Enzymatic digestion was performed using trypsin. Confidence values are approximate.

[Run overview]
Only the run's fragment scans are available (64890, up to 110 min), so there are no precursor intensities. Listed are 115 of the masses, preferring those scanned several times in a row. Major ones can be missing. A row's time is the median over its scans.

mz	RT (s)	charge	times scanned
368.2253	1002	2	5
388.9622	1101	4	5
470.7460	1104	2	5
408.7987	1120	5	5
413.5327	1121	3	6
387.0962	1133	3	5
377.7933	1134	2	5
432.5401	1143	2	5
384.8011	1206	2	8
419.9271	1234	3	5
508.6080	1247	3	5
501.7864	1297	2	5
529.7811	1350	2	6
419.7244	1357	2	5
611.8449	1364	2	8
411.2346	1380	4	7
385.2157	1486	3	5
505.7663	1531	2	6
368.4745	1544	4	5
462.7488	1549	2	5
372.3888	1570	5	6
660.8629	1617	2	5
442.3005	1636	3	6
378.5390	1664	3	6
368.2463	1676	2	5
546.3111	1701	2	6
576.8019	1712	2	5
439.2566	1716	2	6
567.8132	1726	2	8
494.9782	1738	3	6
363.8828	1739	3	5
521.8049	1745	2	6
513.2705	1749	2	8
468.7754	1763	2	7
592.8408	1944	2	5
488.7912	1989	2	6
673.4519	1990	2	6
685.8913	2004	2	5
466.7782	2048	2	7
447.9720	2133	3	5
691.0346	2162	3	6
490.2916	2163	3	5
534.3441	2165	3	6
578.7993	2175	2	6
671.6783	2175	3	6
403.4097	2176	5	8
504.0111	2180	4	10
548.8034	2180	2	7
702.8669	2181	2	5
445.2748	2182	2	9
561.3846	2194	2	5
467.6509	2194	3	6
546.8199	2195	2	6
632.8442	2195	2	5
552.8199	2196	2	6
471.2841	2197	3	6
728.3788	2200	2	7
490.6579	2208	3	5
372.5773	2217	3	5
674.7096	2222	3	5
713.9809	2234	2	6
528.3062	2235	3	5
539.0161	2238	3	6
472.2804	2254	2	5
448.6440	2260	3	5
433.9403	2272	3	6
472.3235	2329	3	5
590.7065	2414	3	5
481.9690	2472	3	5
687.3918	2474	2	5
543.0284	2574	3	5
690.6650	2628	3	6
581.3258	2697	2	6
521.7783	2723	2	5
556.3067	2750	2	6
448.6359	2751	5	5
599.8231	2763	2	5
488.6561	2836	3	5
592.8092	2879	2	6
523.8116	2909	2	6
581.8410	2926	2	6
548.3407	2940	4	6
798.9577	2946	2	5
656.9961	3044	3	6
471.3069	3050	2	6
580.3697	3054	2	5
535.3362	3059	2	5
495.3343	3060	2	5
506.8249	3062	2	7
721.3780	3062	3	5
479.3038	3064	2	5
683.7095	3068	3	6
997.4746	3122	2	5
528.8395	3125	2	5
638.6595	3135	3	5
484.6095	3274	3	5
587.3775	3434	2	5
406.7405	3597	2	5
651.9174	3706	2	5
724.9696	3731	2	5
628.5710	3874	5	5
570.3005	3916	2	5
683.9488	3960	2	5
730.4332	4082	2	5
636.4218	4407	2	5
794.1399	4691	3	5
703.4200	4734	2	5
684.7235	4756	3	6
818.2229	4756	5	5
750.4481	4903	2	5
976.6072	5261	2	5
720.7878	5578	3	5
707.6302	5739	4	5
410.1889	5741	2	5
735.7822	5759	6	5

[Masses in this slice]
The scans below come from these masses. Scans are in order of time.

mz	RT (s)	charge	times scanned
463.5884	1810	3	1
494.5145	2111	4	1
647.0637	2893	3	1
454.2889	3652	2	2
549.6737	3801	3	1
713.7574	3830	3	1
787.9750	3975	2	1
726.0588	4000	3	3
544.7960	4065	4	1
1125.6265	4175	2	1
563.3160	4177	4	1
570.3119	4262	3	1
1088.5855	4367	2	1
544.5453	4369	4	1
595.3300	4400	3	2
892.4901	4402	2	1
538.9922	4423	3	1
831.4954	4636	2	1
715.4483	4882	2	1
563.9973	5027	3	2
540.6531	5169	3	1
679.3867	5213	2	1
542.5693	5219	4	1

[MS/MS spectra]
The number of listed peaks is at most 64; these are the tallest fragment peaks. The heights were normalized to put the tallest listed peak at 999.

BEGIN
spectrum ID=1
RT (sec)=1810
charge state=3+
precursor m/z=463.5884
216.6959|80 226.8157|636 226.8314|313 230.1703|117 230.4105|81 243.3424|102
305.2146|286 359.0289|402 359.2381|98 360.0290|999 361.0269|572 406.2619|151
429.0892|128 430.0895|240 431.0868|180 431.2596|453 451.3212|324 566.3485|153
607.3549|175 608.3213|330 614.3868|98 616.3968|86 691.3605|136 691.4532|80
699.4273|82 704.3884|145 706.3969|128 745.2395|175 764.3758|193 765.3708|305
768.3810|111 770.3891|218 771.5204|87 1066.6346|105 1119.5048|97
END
Fragment matches: y1 +K[+304.2071] (451.32), y2 +D (566.35), b1 +[+304.2071]-T (406.26), b3 +SD (608.32), b4-H2O (691.36), intact tag (305.21)
Candidates, best first:
  [+304.2071]-TSDTNDK[+304.2071]: 90%

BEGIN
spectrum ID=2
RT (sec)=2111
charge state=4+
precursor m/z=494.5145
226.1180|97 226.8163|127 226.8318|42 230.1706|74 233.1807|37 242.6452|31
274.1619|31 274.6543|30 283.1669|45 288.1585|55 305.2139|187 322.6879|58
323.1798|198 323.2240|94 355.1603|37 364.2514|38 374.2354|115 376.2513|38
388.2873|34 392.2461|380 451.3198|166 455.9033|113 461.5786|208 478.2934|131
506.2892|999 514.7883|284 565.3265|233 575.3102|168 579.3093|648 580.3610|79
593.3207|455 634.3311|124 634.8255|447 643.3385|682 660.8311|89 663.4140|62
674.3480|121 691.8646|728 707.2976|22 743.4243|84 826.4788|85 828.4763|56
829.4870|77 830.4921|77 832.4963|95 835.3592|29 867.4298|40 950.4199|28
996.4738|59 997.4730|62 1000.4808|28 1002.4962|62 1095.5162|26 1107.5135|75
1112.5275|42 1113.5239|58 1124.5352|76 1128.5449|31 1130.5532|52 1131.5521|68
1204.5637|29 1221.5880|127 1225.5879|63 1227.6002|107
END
Fragment matches: y1 +K[+304.2071] (451.32), y2 +E (580.36), y3 +Y (743.42), y5²⁺ +ER (514.79), y6²⁺ +E (579.31), y7²⁺ +Q (643.34), y8²⁺ +P (691.86), y8³⁺ (461.58), b1 +[+304.2071]-S (392.25), b2 +N (506.29), b3 +S (593.32), y7-H2O²⁺ (634.33), y7-NH3²⁺ (634.83), b3-H2O (575.31), a1 (364.25), a2 (478.29), a3 (565.33), internal PQ (226.12), internal PQE (355.16), intact tag (305.21)
Candidates, best first:
  [+304.2071]-SNSPQEERYEK[+304.2071]: 99%

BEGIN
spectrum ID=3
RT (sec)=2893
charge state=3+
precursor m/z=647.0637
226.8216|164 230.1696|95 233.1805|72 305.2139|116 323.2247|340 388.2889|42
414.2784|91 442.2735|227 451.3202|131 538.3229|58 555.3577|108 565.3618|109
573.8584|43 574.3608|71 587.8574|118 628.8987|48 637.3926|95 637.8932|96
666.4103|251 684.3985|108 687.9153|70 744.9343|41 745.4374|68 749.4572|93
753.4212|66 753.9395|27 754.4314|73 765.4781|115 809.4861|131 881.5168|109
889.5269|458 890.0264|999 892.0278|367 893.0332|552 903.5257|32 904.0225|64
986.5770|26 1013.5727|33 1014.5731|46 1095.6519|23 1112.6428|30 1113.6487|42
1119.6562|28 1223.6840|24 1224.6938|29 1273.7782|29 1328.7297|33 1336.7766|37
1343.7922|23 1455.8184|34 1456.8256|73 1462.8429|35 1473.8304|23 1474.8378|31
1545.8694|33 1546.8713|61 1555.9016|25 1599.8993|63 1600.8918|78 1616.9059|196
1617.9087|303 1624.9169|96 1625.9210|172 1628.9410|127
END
Fragment matches: -
Candidates, best first: unassigned

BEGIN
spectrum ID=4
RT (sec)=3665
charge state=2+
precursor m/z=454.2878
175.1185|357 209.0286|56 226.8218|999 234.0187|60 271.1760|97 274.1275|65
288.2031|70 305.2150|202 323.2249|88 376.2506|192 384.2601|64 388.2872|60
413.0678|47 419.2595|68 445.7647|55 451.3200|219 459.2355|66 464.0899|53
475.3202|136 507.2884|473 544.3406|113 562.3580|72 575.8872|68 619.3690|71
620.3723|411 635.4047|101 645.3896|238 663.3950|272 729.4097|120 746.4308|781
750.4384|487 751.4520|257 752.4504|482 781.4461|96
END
Fragment matches: -
Candidates, best first: no reliable match

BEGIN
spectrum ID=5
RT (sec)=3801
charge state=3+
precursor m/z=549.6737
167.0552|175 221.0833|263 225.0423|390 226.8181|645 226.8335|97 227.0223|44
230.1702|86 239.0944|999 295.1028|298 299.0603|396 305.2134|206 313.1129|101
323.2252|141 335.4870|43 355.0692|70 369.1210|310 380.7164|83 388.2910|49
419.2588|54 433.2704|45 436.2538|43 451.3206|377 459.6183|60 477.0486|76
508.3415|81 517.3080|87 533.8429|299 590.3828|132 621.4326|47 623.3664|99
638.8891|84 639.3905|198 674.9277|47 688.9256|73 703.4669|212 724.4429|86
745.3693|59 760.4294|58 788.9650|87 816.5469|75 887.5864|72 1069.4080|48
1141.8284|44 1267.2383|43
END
Fragment matches: y1 +K[+304.2071] (451.32), y2 +G (508.34), y3 +D (623.37), y4 +H (760.43), y4²⁺ (380.72), b3 +[+304.2071]-TLA (590.38), b4 +L (703.47), b5 +I (816.55), b6 +A (887.59), intact tag (305.21)
Candidates, best first:
  [+304.2071]-TLALIAHDGK[+304.2071]: 99%

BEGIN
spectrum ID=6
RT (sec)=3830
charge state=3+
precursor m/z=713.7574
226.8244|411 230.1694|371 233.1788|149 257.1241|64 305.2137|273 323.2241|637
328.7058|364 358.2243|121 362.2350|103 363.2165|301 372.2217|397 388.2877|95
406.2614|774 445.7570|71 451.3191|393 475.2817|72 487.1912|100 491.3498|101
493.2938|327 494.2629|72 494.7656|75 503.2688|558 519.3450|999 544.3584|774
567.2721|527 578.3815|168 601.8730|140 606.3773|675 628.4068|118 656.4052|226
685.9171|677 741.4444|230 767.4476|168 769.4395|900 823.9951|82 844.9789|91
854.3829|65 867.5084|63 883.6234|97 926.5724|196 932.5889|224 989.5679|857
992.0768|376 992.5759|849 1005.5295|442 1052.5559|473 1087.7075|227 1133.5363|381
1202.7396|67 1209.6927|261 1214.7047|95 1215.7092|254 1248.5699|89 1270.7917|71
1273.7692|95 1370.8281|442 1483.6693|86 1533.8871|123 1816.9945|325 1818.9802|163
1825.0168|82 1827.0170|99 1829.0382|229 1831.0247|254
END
Fragment matches: y1 +K[+304.2071] (451.32), y2 +K[+304.2071] (883.62), y4 +GF (1087.71), y4²⁺ (544.36), y5 +D (1202.74), y5²⁺ (601.87), y6 +A (1273.77), y7 +P (1370.83), y7²⁺ (685.92), y8 +Y (1533.89), y8²⁺ (767.45), y9²⁺ +L (824.00), y10²⁺ +S (867.51), b1 +[+304.2071]-T (406.26), b2 +S (493.29), b3 +L (606.38), b4 +Y (769.44), b7 +PAD (1052.56), b10²⁺ +GFK[+304.2071] (844.98), b2-H2O (475.28), a3 (578.38), a4 (741.44), intact tag (305.21)
Candidates, best first:
  [+304.2071]-TSLYPADGFK[+304.2071]K[+304.2071]: 99%

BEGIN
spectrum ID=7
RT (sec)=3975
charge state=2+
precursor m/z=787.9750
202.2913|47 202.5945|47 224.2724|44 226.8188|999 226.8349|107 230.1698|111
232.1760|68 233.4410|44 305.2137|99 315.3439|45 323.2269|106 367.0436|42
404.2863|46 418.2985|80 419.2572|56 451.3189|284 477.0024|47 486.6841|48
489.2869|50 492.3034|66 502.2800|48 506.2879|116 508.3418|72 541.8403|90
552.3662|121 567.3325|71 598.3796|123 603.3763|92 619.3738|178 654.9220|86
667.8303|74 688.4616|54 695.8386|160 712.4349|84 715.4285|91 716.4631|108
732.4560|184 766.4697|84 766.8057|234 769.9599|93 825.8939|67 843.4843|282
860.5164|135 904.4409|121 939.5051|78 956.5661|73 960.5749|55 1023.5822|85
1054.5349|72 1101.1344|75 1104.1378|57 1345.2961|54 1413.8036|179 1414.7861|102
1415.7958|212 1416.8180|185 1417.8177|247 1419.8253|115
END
Fragment matches: y1 +K[+304.2071] (451.32), y2 +T (552.37), y3 +Y (715.43), y5 +GA (843.48), y6 +L (956.57), b2 +[+304.2071]-GG (419.26), b3 +S (506.29), b4 +L (619.37), b5 +L (732.46), b7 +GA (860.52), b8 +Y (1023.58), intact tag (305.21)
Candidates, best first:
  [+304.2071]-GGSLLGAYTK[+304.2071]: 99%

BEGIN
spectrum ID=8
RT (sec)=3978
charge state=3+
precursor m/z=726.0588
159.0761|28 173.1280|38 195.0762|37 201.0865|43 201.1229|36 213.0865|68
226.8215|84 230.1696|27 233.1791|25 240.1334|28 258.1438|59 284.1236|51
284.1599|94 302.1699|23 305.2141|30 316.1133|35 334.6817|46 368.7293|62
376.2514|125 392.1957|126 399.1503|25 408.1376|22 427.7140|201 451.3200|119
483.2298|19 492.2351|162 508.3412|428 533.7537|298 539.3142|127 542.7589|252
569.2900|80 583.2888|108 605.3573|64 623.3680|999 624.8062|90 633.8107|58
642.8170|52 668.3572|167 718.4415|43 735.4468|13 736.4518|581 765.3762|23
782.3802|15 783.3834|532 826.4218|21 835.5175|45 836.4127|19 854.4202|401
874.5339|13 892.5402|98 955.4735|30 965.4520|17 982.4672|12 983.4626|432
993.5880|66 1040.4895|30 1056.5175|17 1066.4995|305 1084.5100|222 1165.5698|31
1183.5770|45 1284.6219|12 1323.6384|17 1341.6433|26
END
Fragment matches: y1 +K[+304.2071] (451.32), y2 +G (508.34), y3 +N[+0.9840] (623.37), y4 +I (736.45), y4²⁺ (368.73), y5 +V (835.52), y6 +G (892.54), y7 +T (993.59), b1 +[+304.2071]-A (376.25), b2 +Y (539.31), b3 +E (668.36), b4 +D (783.38), b5 +A (854.42), b6 +E (983.46), b7 +T (1084.51), b8 +V (1183.58), b9 +T (1284.62), b10 +G (1341.64), y3-H2O (605.36), y4-H2O (718.44), b4-H2O (765.38), b5-H2O (836.41), b6-H2O (965.45), b7-H2O (1066.50), b8-H2O (1165.57), b10-H2O (1323.64), a5 (826.42), a6 (955.47), a7 (1056.52), internal TG (159.08), internal TV-CO (173.13), internal AE (201.09), internal TV (201.12), internal VTG-H2O (240.13), internal VTG (258.14), internal TVT-H2O (284.16), internal TVT (302.17), internal EDA (316.11), internal YED (408.14), intact tag (305.21)
Candidates, best first:
  [+304.2071]-AYEDAETVTGVIN[+0.9840]GK[+304.2071]: 99%

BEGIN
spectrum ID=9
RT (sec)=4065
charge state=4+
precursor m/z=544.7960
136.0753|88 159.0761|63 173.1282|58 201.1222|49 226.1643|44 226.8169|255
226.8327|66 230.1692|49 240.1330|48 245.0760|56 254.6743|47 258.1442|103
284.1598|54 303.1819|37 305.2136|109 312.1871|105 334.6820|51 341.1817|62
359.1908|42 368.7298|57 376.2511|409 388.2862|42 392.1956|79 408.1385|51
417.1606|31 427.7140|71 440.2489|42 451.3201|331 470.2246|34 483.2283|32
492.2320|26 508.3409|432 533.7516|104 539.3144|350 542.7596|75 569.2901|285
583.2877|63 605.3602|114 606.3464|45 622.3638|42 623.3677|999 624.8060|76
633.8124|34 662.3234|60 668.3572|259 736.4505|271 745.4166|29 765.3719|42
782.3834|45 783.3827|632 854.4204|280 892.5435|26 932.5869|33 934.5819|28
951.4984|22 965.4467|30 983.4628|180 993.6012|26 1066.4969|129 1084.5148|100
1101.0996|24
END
The same neutral mass as scan 8, at another charge. Recurring here: that scan's b6, b7, y1, y2, y3, y4, y4²⁺ and y6.
Fragment matches: y1 +K[+304.2071] (451.32), y1²⁺ (226.16), y2 +G (508.34), y2²⁺ (254.67), y3 +N[+0.9840] (623.37), y3²⁺ (312.19), y4 +I (736.45), y4²⁺ (368.73), y6 +GV (892.54), b1 +[+304.2071]-A (376.25), b2 +Y (539.31), b3 +E (668.36), b4 +D (783.38), b5 +A (854.42), b6 +E (983.46), b7 +T (1084.51), y3-H2O (605.36), y3-NH3 (606.35), b4-H2O (765.37), b6-H2O (965.45), b7-H2O (1066.50), internal TG (159.08), internal TV-CO (173.13), internal TV (201.12), internal VTG-H2O (240.13), internal ED (245.08), internal VTG (258.14), internal TVTG (359.19), internal YED (408.14), internal DAET (417.16), immonium Y (136.08), intact tag (305.21)
Candidates, best first:
  [+304.2071]-AYEDAETVTGVIN[+0.9840]GK[+304.2071]: 99%

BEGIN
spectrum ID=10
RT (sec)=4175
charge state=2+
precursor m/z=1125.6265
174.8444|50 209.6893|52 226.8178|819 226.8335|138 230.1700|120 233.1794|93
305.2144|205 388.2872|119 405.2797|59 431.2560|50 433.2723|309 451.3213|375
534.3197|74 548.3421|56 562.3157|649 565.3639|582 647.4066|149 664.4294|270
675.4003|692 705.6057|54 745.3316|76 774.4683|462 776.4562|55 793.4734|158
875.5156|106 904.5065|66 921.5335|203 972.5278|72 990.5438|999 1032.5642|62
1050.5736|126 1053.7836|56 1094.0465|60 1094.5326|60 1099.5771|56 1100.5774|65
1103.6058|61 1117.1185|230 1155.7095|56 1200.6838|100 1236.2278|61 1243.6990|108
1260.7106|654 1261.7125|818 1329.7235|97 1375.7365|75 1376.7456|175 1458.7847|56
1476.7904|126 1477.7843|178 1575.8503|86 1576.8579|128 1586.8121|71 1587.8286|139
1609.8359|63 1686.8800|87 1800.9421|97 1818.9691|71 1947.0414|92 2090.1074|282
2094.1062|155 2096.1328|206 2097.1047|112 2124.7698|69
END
Fragment matches: y1 +K[+304.2071] (451.32), y2 +N (565.36), y3 +V (664.43), y4 +E (793.47), y5 +Q (921.53), y6 +E (1050.57), y8 +PL (1260.71), y9 +D (1375.74), y10 +T (1476.79), y11 +V (1575.85), b1 +[+304.2071]-Q (433.27), b2 +E (562.32), b3 +I (675.40), b4 +V (774.47), b5 +T (875.52), b6 +D (990.54), b8 +PL (1200.68), b9 +E (1329.72), b11 +QE (1586.81), y2-NH3 (548.34), y4-NH3 (776.46), y5-NH3 (904.51), y6-H2O (1032.56), y10-H2O (1458.78), y13-NH3 (1800.94), b6-H2O (972.53), a1 (405.28), a2 (534.32), a3 (647.41), precursor-NH3²⁺ (1117.12), intact tag (305.21), y8 13C (1261.71), y10 13C (1477.78), y11 13C (1576.86)
Candidates, best first:
  [+304.2071]-QEIVTDPLEQEVNK[+304.2071]: 99%

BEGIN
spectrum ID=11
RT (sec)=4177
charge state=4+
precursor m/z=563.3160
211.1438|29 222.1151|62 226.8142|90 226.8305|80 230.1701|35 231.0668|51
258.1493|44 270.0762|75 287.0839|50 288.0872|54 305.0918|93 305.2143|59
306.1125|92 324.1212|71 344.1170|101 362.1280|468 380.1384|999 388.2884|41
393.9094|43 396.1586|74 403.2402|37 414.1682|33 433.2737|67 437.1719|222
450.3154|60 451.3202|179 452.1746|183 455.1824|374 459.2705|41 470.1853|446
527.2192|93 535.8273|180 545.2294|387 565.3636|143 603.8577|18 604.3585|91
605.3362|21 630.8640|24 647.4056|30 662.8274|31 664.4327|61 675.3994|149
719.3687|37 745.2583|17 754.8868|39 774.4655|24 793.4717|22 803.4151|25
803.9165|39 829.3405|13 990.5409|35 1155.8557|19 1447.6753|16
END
Same neutral mass as scan 10, at another charge and at about the same time. Shared peaks include scan 10's b1, b3, b4, b6, y1, y2, y3 and y4.
Fragment matches: y1 +K[+304.2071] (451.32), y2 +N (565.36), y3 +V (664.43), y4 +E (793.47), y8²⁺ (630.86), b1 +[+304.2071]-Q (433.27), b3 +EI (675.40), b4 +V (774.47), b6 +TD (990.54), a3 (647.41), intact tag (305.21)
Candidates, best first:
  [+304.2071]-QEIVTDPLEQEVNK[+304.2071]: 90%

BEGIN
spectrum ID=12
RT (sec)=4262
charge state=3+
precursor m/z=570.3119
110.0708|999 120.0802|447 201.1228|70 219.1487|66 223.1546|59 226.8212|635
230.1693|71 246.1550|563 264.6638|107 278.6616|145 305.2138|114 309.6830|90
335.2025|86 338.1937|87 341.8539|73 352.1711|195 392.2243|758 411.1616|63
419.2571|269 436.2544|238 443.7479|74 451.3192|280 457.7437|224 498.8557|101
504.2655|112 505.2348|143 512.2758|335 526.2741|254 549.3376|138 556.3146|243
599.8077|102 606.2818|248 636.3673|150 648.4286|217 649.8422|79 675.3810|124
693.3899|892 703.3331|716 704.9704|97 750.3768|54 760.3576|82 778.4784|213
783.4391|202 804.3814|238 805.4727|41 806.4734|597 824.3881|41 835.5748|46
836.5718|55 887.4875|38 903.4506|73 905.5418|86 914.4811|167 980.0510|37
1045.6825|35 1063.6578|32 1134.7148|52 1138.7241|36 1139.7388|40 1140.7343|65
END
Fragment matches: y2 +AR (246.16), y5 +SGD (505.23), y6 +T (606.28), y7 +P (703.33), y7²⁺ (352.17), y8 +T (804.38), y9 +V (903.45), b1 +[+304.2071]-M (436.25), b2 +L (549.34), b3 +S (636.37), b4 +G (693.39), b5 +L (806.47), b6 +V (905.54), b4-H2O (675.38), a5 (778.48), intact tag (305.21)
Candidates, best first:
  [+304.2071]-MLSGLVTPTSGDAR: 99%

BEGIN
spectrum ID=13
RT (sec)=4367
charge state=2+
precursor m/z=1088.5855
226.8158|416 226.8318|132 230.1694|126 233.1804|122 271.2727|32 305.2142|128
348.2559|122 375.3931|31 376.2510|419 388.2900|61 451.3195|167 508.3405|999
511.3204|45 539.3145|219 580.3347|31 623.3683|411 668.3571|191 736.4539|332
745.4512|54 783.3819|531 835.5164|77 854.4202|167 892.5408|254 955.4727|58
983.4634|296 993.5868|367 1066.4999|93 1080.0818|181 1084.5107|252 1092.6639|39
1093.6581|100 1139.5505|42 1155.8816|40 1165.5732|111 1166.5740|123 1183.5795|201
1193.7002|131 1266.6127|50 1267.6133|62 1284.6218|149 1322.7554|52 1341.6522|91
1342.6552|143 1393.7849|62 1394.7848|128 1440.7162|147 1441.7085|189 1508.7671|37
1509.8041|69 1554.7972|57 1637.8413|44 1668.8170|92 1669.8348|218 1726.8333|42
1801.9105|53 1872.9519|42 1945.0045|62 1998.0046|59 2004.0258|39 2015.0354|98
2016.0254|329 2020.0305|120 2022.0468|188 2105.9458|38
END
Same neutral mass as scan 9, in a different charge state, but 5 min later. Shared peaks include that scan's b5, b6, b7, y1, y2, y3, y4 and y6.
Fragment matches: y1 +K[+304.2071] (451.32), y2 +G (508.34), y3 +N[+0.9840] (623.37), y4 +I (736.45), y5 +V (835.52), y6 +G (892.54), y7 +T (993.59), y8 +V (1092.66), y9 +T (1193.70), y10 +E (1322.76), y11 +A (1393.78), y13 +ED (1637.84), b1 +[+304.2071]-A (376.25), b2 +Y (539.31), b3 +E (668.36), b4 +D (783.38), b5 +A (854.42), b6 +E (983.46), b7 +T (1084.51), b8 +V (1183.58), b9 +T (1284.62), b10 +G (1341.65), b11 +V (1440.72), b13 +IN[+0.9840] (1668.82), b7-H2O (1066.50), b8-H2O (1165.57), b9-H2O (1266.61), a1 (348.26), a2 (511.32), a6 (955.47), intact tag (305.21), b8-H2O 13C (1166.57), b9-H2O 13C (1267.61), b10 13C (1342.66), b11 13C (1441.71)
Candidates, best first:
  [+304.2071]-AYEDAETVTGVIN[+0.9840]GK[+304.2071]: 99%

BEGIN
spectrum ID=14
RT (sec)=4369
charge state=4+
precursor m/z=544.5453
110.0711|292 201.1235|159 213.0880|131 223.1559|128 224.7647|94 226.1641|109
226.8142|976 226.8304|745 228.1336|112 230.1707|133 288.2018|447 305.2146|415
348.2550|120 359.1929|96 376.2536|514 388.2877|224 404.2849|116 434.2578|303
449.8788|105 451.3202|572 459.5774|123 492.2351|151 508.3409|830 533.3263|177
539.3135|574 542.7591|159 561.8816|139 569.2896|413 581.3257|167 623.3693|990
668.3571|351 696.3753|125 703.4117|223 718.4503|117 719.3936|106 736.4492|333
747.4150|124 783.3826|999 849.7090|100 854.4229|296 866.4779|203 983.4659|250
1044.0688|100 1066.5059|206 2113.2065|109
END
Against scan 8, this peptide measures about 1.00 Da lighter. Recurring here: scan 8's b1, b2, b3, b4, b5, b6, y1 and y2.
Fragment matches: y1 +K[+304.2071] (451.32), y1²⁺ (226.16), y2 +G (508.34), b1 +[+304.2071]-A (376.25), b2 +Y (539.31), b3 +E (668.36), b4 +D (783.38), b5 +A (854.42), b6 +E (983.47), y4-NH3 (718.45), b7-H2O (1066.51), a1 (348.26), internal TVTG (359.19), intact tag (305.21)
Candidates, best first:
  [+304.2071]-AYEDAETVTGVINGK[+304.2071]: 90%

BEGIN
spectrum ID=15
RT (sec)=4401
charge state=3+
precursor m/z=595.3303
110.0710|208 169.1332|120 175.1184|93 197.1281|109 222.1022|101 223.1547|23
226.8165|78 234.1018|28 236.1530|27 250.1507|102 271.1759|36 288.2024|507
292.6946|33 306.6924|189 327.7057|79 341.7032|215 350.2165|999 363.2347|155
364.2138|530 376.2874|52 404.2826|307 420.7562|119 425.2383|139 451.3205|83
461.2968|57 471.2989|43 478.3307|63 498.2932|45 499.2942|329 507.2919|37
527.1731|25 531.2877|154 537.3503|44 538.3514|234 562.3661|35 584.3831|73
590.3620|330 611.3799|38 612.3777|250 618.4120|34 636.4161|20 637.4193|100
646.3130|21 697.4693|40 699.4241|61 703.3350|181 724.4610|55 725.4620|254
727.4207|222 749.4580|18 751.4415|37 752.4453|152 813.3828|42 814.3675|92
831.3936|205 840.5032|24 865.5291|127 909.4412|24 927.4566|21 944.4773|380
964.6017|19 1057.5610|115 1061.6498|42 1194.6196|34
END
Fragment matches: y1 +R (175.12), y2 +L (288.20), y4 +QD (531.29), y5 +D (646.31), y6 +G (703.34), y7 +Q (831.39), y8 +L (944.48), y9 +I (1057.56), y10 +H (1194.62), b1 +[+304.2071]-V (404.28), b2 +W (590.36), b3 +H (727.42), b3²⁺ (364.21), b4 +I (840.50), b4²⁺ (420.76), y2-NH3 (271.18), y7-H2O (813.38), y7-NH3 (814.37), y8-NH3 (927.46), a1 (376.29), a2 (562.37), a3 (699.42), immonium H (110.07)
Candidates, best first:
  [+304.2071]-VWHILQGDQDLR: 99%

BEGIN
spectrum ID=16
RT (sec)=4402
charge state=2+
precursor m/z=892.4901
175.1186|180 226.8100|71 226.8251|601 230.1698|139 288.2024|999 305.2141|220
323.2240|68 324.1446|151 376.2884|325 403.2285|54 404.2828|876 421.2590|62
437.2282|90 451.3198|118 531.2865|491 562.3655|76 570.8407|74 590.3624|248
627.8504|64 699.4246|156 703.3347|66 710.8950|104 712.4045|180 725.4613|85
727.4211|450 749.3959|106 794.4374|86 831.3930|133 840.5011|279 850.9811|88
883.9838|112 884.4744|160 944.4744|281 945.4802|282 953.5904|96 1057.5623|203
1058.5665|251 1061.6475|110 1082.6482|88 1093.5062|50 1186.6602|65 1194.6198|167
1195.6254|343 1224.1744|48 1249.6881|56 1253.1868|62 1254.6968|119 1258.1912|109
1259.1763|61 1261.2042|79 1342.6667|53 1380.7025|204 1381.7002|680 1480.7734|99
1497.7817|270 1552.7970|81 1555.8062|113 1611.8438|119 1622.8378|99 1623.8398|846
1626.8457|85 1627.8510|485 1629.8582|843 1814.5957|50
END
Same neutral mass as scan 15, in a different charge state and at about the same time. The peaks in common include scan 15's y1, y2, y4, y6, y7, y8, y9 and y10.
Fragment matches: y1 +R (175.12), y2 +L (288.20), y3 +D (403.23), y4 +Q (531.29), y6 +GD (703.33), y7 +Q (831.39), y8 +L (944.47), y9 +I (1057.56), y10 +H (1194.62), y11 +W (1380.70), b1 +[+304.2071]-V (404.28), b2 +W (590.36), b3 +H (727.42), b4 +I (840.50), b5 +L (953.59), a1 (376.29), a2 (562.37), a3 (699.42), precursor-NH3²⁺ (883.98), internal WH (324.14), internal WHI (437.23), intact tag (305.21), y8 13C (945.48), y9 13C (1058.57)
Candidates, best first:
  [+304.2071]-VWHILQGDQDLR: 99%

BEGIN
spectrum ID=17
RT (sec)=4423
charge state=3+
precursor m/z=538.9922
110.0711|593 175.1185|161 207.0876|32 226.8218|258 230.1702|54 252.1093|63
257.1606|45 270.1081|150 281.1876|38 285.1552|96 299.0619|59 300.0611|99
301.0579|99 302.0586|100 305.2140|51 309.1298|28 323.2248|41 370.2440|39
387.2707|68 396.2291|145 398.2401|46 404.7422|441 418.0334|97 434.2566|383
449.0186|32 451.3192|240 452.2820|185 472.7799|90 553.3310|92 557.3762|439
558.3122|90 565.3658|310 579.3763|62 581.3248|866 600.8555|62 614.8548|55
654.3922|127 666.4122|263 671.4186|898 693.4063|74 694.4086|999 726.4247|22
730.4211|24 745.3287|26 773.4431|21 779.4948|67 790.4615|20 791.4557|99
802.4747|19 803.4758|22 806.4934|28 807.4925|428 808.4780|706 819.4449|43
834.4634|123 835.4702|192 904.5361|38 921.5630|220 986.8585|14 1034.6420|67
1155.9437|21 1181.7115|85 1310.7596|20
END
Fragment matches: y1 +R (175.12), y3 +LV (387.27), y5 +GL (557.38), y6 +N (671.42), y7 +H (808.48), y7²⁺ (404.74), y8 +I (921.56), y9 +L (1034.64), y10 +F (1181.71), b1 +[+304.2071]-E (434.26), b2 +F (581.32), b3 +L (694.41), b4 +I (807.49), b5²⁺ +H (472.78), b7²⁺ +NG (558.31), b8²⁺ +L (614.85), y2-NH3 (257.16), y3-NH3 (370.24), y6-NH3 (654.39), y7-NH3 (791.46), y7-NH3²⁺ (396.23), y8-NH3 (904.54), a2 (553.33), a3 (666.41), a4 (779.49), internal HN (252.11), internal NGL (285.16), internal HNG (309.13), internal NGLL (398.24), immonium H (110.07), intact tag (305.21)
Candidates, best first:
  [+304.2071]-EFLIHNGLLVR: 99%

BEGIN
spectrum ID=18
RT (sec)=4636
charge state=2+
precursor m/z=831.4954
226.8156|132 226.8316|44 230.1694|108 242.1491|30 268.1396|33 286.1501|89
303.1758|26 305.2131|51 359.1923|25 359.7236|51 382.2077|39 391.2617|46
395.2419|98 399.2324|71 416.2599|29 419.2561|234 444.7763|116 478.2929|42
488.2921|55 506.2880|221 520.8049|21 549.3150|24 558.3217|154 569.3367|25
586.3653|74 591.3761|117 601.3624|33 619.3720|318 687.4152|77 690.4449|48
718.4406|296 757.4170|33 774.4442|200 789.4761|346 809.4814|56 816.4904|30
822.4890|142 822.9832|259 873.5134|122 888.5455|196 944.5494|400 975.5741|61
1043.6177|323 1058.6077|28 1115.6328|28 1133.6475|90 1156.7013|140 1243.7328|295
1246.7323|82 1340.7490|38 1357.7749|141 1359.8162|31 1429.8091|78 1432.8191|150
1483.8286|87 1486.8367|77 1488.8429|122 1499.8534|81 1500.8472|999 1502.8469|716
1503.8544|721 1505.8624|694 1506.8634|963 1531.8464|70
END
Fragment matches: y2 +QR (303.18), y3 +L (416.26), y5 +GL (586.37), y6 +T (687.42), y7 +S (774.44), y8 +V (873.51), y9 +A (944.55), y10 +V (1043.62), y11 +L (1156.70), y12 +S (1243.73), b1 +[+304.2071]-N (419.26), b2 +S (506.29), b3 +L (619.37), b4 +V (718.44), b5 +A (789.48), b6 +V (888.55), b7 +S (975.57), b9 +TG (1133.65), b10 +L (1246.73), b11 +L (1359.82), y2-NH3 (286.15), y3-NH3 (399.23), y5-NH3 (569.34), y7-NH3 (757.42), b3-H2O (601.36), b8-H2O (1058.61), b9-H2O (1115.63), a1 (391.26), a2 (478.29), a3 (591.38), a4 (690.44), precursor-H2O²⁺ (822.49), precursor-NH3²⁺ (822.98), internal LQ (242.15), internal AVST (359.19), intact tag (305.21)
Candidates, best first:
  [+304.2071]-NSLVAVSTGLLQR: 99%

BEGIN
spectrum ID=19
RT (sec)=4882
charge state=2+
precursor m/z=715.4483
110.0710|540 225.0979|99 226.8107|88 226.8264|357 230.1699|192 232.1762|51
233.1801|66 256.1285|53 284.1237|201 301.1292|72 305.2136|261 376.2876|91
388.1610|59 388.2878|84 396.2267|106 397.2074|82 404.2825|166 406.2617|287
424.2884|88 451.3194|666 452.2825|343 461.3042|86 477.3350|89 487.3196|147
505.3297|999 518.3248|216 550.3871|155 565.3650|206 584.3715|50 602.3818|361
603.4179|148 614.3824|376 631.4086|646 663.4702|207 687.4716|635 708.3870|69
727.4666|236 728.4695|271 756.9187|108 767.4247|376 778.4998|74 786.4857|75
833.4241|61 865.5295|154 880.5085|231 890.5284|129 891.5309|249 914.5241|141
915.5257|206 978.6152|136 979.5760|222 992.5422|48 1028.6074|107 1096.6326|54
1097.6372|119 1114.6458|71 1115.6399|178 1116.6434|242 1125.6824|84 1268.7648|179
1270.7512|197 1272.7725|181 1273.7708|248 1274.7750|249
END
Fragment matches: y1 +K[+304.2071] (451.32), y2 +V (550.39), y3 +L (663.47), y4 +D (778.50), y5 +S (865.53), y6 +I (978.62), b1 +[+304.2071]-F (452.28), b2 +I (565.37), b4 +SD (767.42), b5 +L (880.51), b6 +V (979.58), a1 (424.29), intact tag (305.21)
Candidates, best first:
  [+304.2071]-FISDLVK[+304.2071]: 99%
Probably mixed in: [+304.2071]-VGGLPGELSHYIYK[+304.2071]/3 at m/z 714.41, with b2 (461.30), b3 (518.32), y2 (614.38), b4 (631.41), y3 (727.47), y4 (890.53), b7 (914.52), b9 (1114.65)

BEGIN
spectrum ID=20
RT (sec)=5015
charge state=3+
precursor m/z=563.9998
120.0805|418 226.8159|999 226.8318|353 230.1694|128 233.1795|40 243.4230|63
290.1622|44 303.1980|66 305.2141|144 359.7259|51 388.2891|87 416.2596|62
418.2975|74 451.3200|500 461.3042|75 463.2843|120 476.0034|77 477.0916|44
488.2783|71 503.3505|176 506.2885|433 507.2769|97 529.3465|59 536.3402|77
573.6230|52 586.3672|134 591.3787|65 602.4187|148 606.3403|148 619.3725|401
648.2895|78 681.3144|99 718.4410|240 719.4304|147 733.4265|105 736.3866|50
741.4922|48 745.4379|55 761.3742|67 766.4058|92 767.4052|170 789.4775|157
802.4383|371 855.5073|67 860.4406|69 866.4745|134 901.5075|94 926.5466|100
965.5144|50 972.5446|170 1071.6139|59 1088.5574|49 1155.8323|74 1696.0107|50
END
Relative to scan 18, this peptide measures about 28.00 Da heavier. The peaks in common include scan 18's b2, b3, b4, b5, y3 and y5. Shifted by that mass: that scan's y7 to 802.44, y8 to 901.51, y9 to 972.54, y10 to 1071.61.
Fragment matches: y3 +LQR (416.26), y4 +L (529.35), y5 +G (586.37), y7 +S[+27.9949]T (802.44), y8 +V (901.51), y9 +A (972.54), y10 +V (1071.61), b2 +[+304.2071]-NS (506.29), b3 +L (619.37), b4 +V (718.44), b5 +A (789.48), b2-H2O (488.28), a3 (591.38), intact tag (305.21)
Candidates, best first:
  [+304.2071]-NSLVAVS[+27.9949]TGLLQR: 55%
  [+304.2071]-NSLVAVST[+27.9949]GLLQR: 35%
The site of the modification is ambiguous.

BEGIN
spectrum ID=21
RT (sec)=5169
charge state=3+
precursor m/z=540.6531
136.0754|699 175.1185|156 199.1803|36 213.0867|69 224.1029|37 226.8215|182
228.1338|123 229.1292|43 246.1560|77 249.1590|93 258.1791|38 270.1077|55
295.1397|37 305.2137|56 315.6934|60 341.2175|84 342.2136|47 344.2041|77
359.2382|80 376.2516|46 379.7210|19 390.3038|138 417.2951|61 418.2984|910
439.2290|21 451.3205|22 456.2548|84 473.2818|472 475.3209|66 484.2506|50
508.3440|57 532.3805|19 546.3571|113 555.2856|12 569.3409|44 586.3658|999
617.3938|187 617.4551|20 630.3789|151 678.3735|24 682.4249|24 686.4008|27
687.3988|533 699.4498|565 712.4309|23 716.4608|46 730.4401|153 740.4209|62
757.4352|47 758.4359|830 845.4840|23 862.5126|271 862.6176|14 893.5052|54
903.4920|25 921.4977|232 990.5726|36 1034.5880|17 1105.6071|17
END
Fragment matches: y1 +R (175.12), y2 +A (246.16), y3 +L (359.24), y4 +N (473.28), y5 +L (586.37), y6 +L (699.45), y7 +Y (862.51), y9 +GA (990.57), y10 +D (1105.61), b1 +[+304.2071]-L (418.30), b3 +PD (630.38), b4 +G (687.40), b5 +A (758.44), b6 +Y (921.50), b7 +L (1034.59), y2-NH3 (229.13), y3-NH3 (342.21), y4-NH3 (456.25), y5-NH3 (569.34), y6-NH3 (682.42), y7-NH3 (845.48), b5-H2O (740.42), b6-H2O (903.49), a1 (390.30), a5 (730.44), a6 (893.51), internal PD (213.09), internal LN (228.13), internal PDG (270.11), internal LLN (341.22), immonium Y (136.08), intact tag (305.21)
Candidates, best first:
  [+304.2071]-LPDGAYLLNLAR: 99%

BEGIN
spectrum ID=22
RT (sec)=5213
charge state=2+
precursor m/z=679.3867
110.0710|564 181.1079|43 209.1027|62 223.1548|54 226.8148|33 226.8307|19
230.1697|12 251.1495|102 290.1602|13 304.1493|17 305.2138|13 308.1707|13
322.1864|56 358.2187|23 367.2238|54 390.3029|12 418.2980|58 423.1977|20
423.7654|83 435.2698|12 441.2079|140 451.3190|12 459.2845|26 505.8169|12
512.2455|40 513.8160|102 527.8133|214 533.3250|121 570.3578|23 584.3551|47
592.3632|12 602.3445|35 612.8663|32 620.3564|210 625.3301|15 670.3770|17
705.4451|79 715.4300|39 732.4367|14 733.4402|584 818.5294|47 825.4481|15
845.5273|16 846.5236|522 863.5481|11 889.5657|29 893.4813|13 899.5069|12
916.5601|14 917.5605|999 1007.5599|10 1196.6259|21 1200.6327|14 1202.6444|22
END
Fragment matches: y3 +LGD (304.15), y4 +H (441.21), y5 +A (512.25), y6 +L (625.33), y8 +SL (825.45), b1 +[+304.2071]-L (418.30), b2 +D (533.33), b3 +S (620.36), b4 +L (733.44), b5 +L (846.52), b6 +A (917.56), b7²⁺ +H (527.81), b8²⁺ +L (584.36), b9²⁺ +G (612.87), y4-H2O (423.20), b3-H2O (602.34), b4-H2O (715.43), a1 (390.30), a3 (592.36), a4 (705.45), a5 (818.53), a6 (889.57), precursor-H2O²⁺ (670.38), internal AH-CO (181.11), internal AH (209.10), internal HL-CO (223.15), internal HL (251.15), internal HLG (308.17), internal LAH (322.19), internal LLAH (435.27), immonium H (110.07), intact tag (305.21)
Candidates, best first:
  [+304.2071]-LDSLLAHLGD: 99%

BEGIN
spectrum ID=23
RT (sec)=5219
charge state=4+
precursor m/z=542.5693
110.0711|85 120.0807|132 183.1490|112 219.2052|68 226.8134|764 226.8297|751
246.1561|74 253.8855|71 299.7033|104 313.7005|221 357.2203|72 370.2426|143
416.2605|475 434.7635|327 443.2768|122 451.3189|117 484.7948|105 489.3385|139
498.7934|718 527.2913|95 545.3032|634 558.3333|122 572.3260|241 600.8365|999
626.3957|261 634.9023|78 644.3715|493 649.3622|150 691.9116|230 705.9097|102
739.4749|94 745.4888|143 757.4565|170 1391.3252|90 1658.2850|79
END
Fragment matches: y2 +AR (246.16), y4 +GL (416.26), y5 +E (545.30), y6 +V (644.37), y7 +L (757.46), b2 +[+304.2071]-LA (489.34), b3 +H (626.40), b3²⁺ (313.70), b4 +I (739.47), b4²⁺ (370.24), b5²⁺ +E (434.76), b6²⁺ +Q (498.79), b7²⁺ +F (572.33), b8²⁺ +G (600.84), b9²⁺ +P (649.36), b10²⁺ +I (705.91), y5-H2O (527.29), immonium H (110.07), immonium F (120.08)
Candidates, best first:
  [+304.2071]-LAHIEQFGPILVEGLAR: 99%

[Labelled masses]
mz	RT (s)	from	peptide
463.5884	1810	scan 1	[+304.2071]-TSDTNDK[+304.2071]
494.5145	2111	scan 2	[+304.2071]-SNSPQEERYEK[+304.2071]
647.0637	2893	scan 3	unassigned
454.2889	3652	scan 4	unassigned
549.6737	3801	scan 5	[+304.2071]-TLALIAHDGK[+304.2071]
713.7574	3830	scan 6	[+304.2071]-TSLYPADGFK[+304.2071]K[+304.2071]
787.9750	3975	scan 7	[+304.2071]-GGSLLGAYTK[+304.2071]
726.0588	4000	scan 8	[+304.2071]-AYEDAETVTGVIN[+0.9840]GK[+304.2071]
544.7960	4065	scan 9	[+304.2071]-AYEDAETVTGVIN[+0.9840]GK[+304.2071]
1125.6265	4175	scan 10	[+304.2071]-QEIVTDPLEQEVNK[+304.2071]
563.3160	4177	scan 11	[+304.2071]-QEIVTDPLEQEVNK[+304.2071]
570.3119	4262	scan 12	[+304.2071]-MLSGLVTPTSGDAR
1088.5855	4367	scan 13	[+304.2071]-AYEDAETVTGVIN[+0.9840]GK[+304.2071]
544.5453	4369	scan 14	[+304.2071]-AYEDAETVTGVINGK[+304.2071]
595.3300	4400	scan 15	[+304.2071]-VWHILQGDQDLR
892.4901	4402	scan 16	[+304.2071]-VWHILQGDQDLR
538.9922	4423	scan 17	[+304.2071]-EFLIHNGLLVR
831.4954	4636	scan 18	[+304.2071]-NSLVAVSTGLLQR
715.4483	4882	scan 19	[+304.2071]-FISDLVK[+304.2071]
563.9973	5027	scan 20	[+304.2071]-NSLVAVS[+27.9949]TGLLQR (site uncertain)
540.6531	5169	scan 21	[+304.2071]-LPDGAYLLNLAR
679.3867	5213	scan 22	[+304.2071]-LDSLLAHLGD
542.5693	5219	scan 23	[+304.2071]-LAHIEQFGPILVEGLAR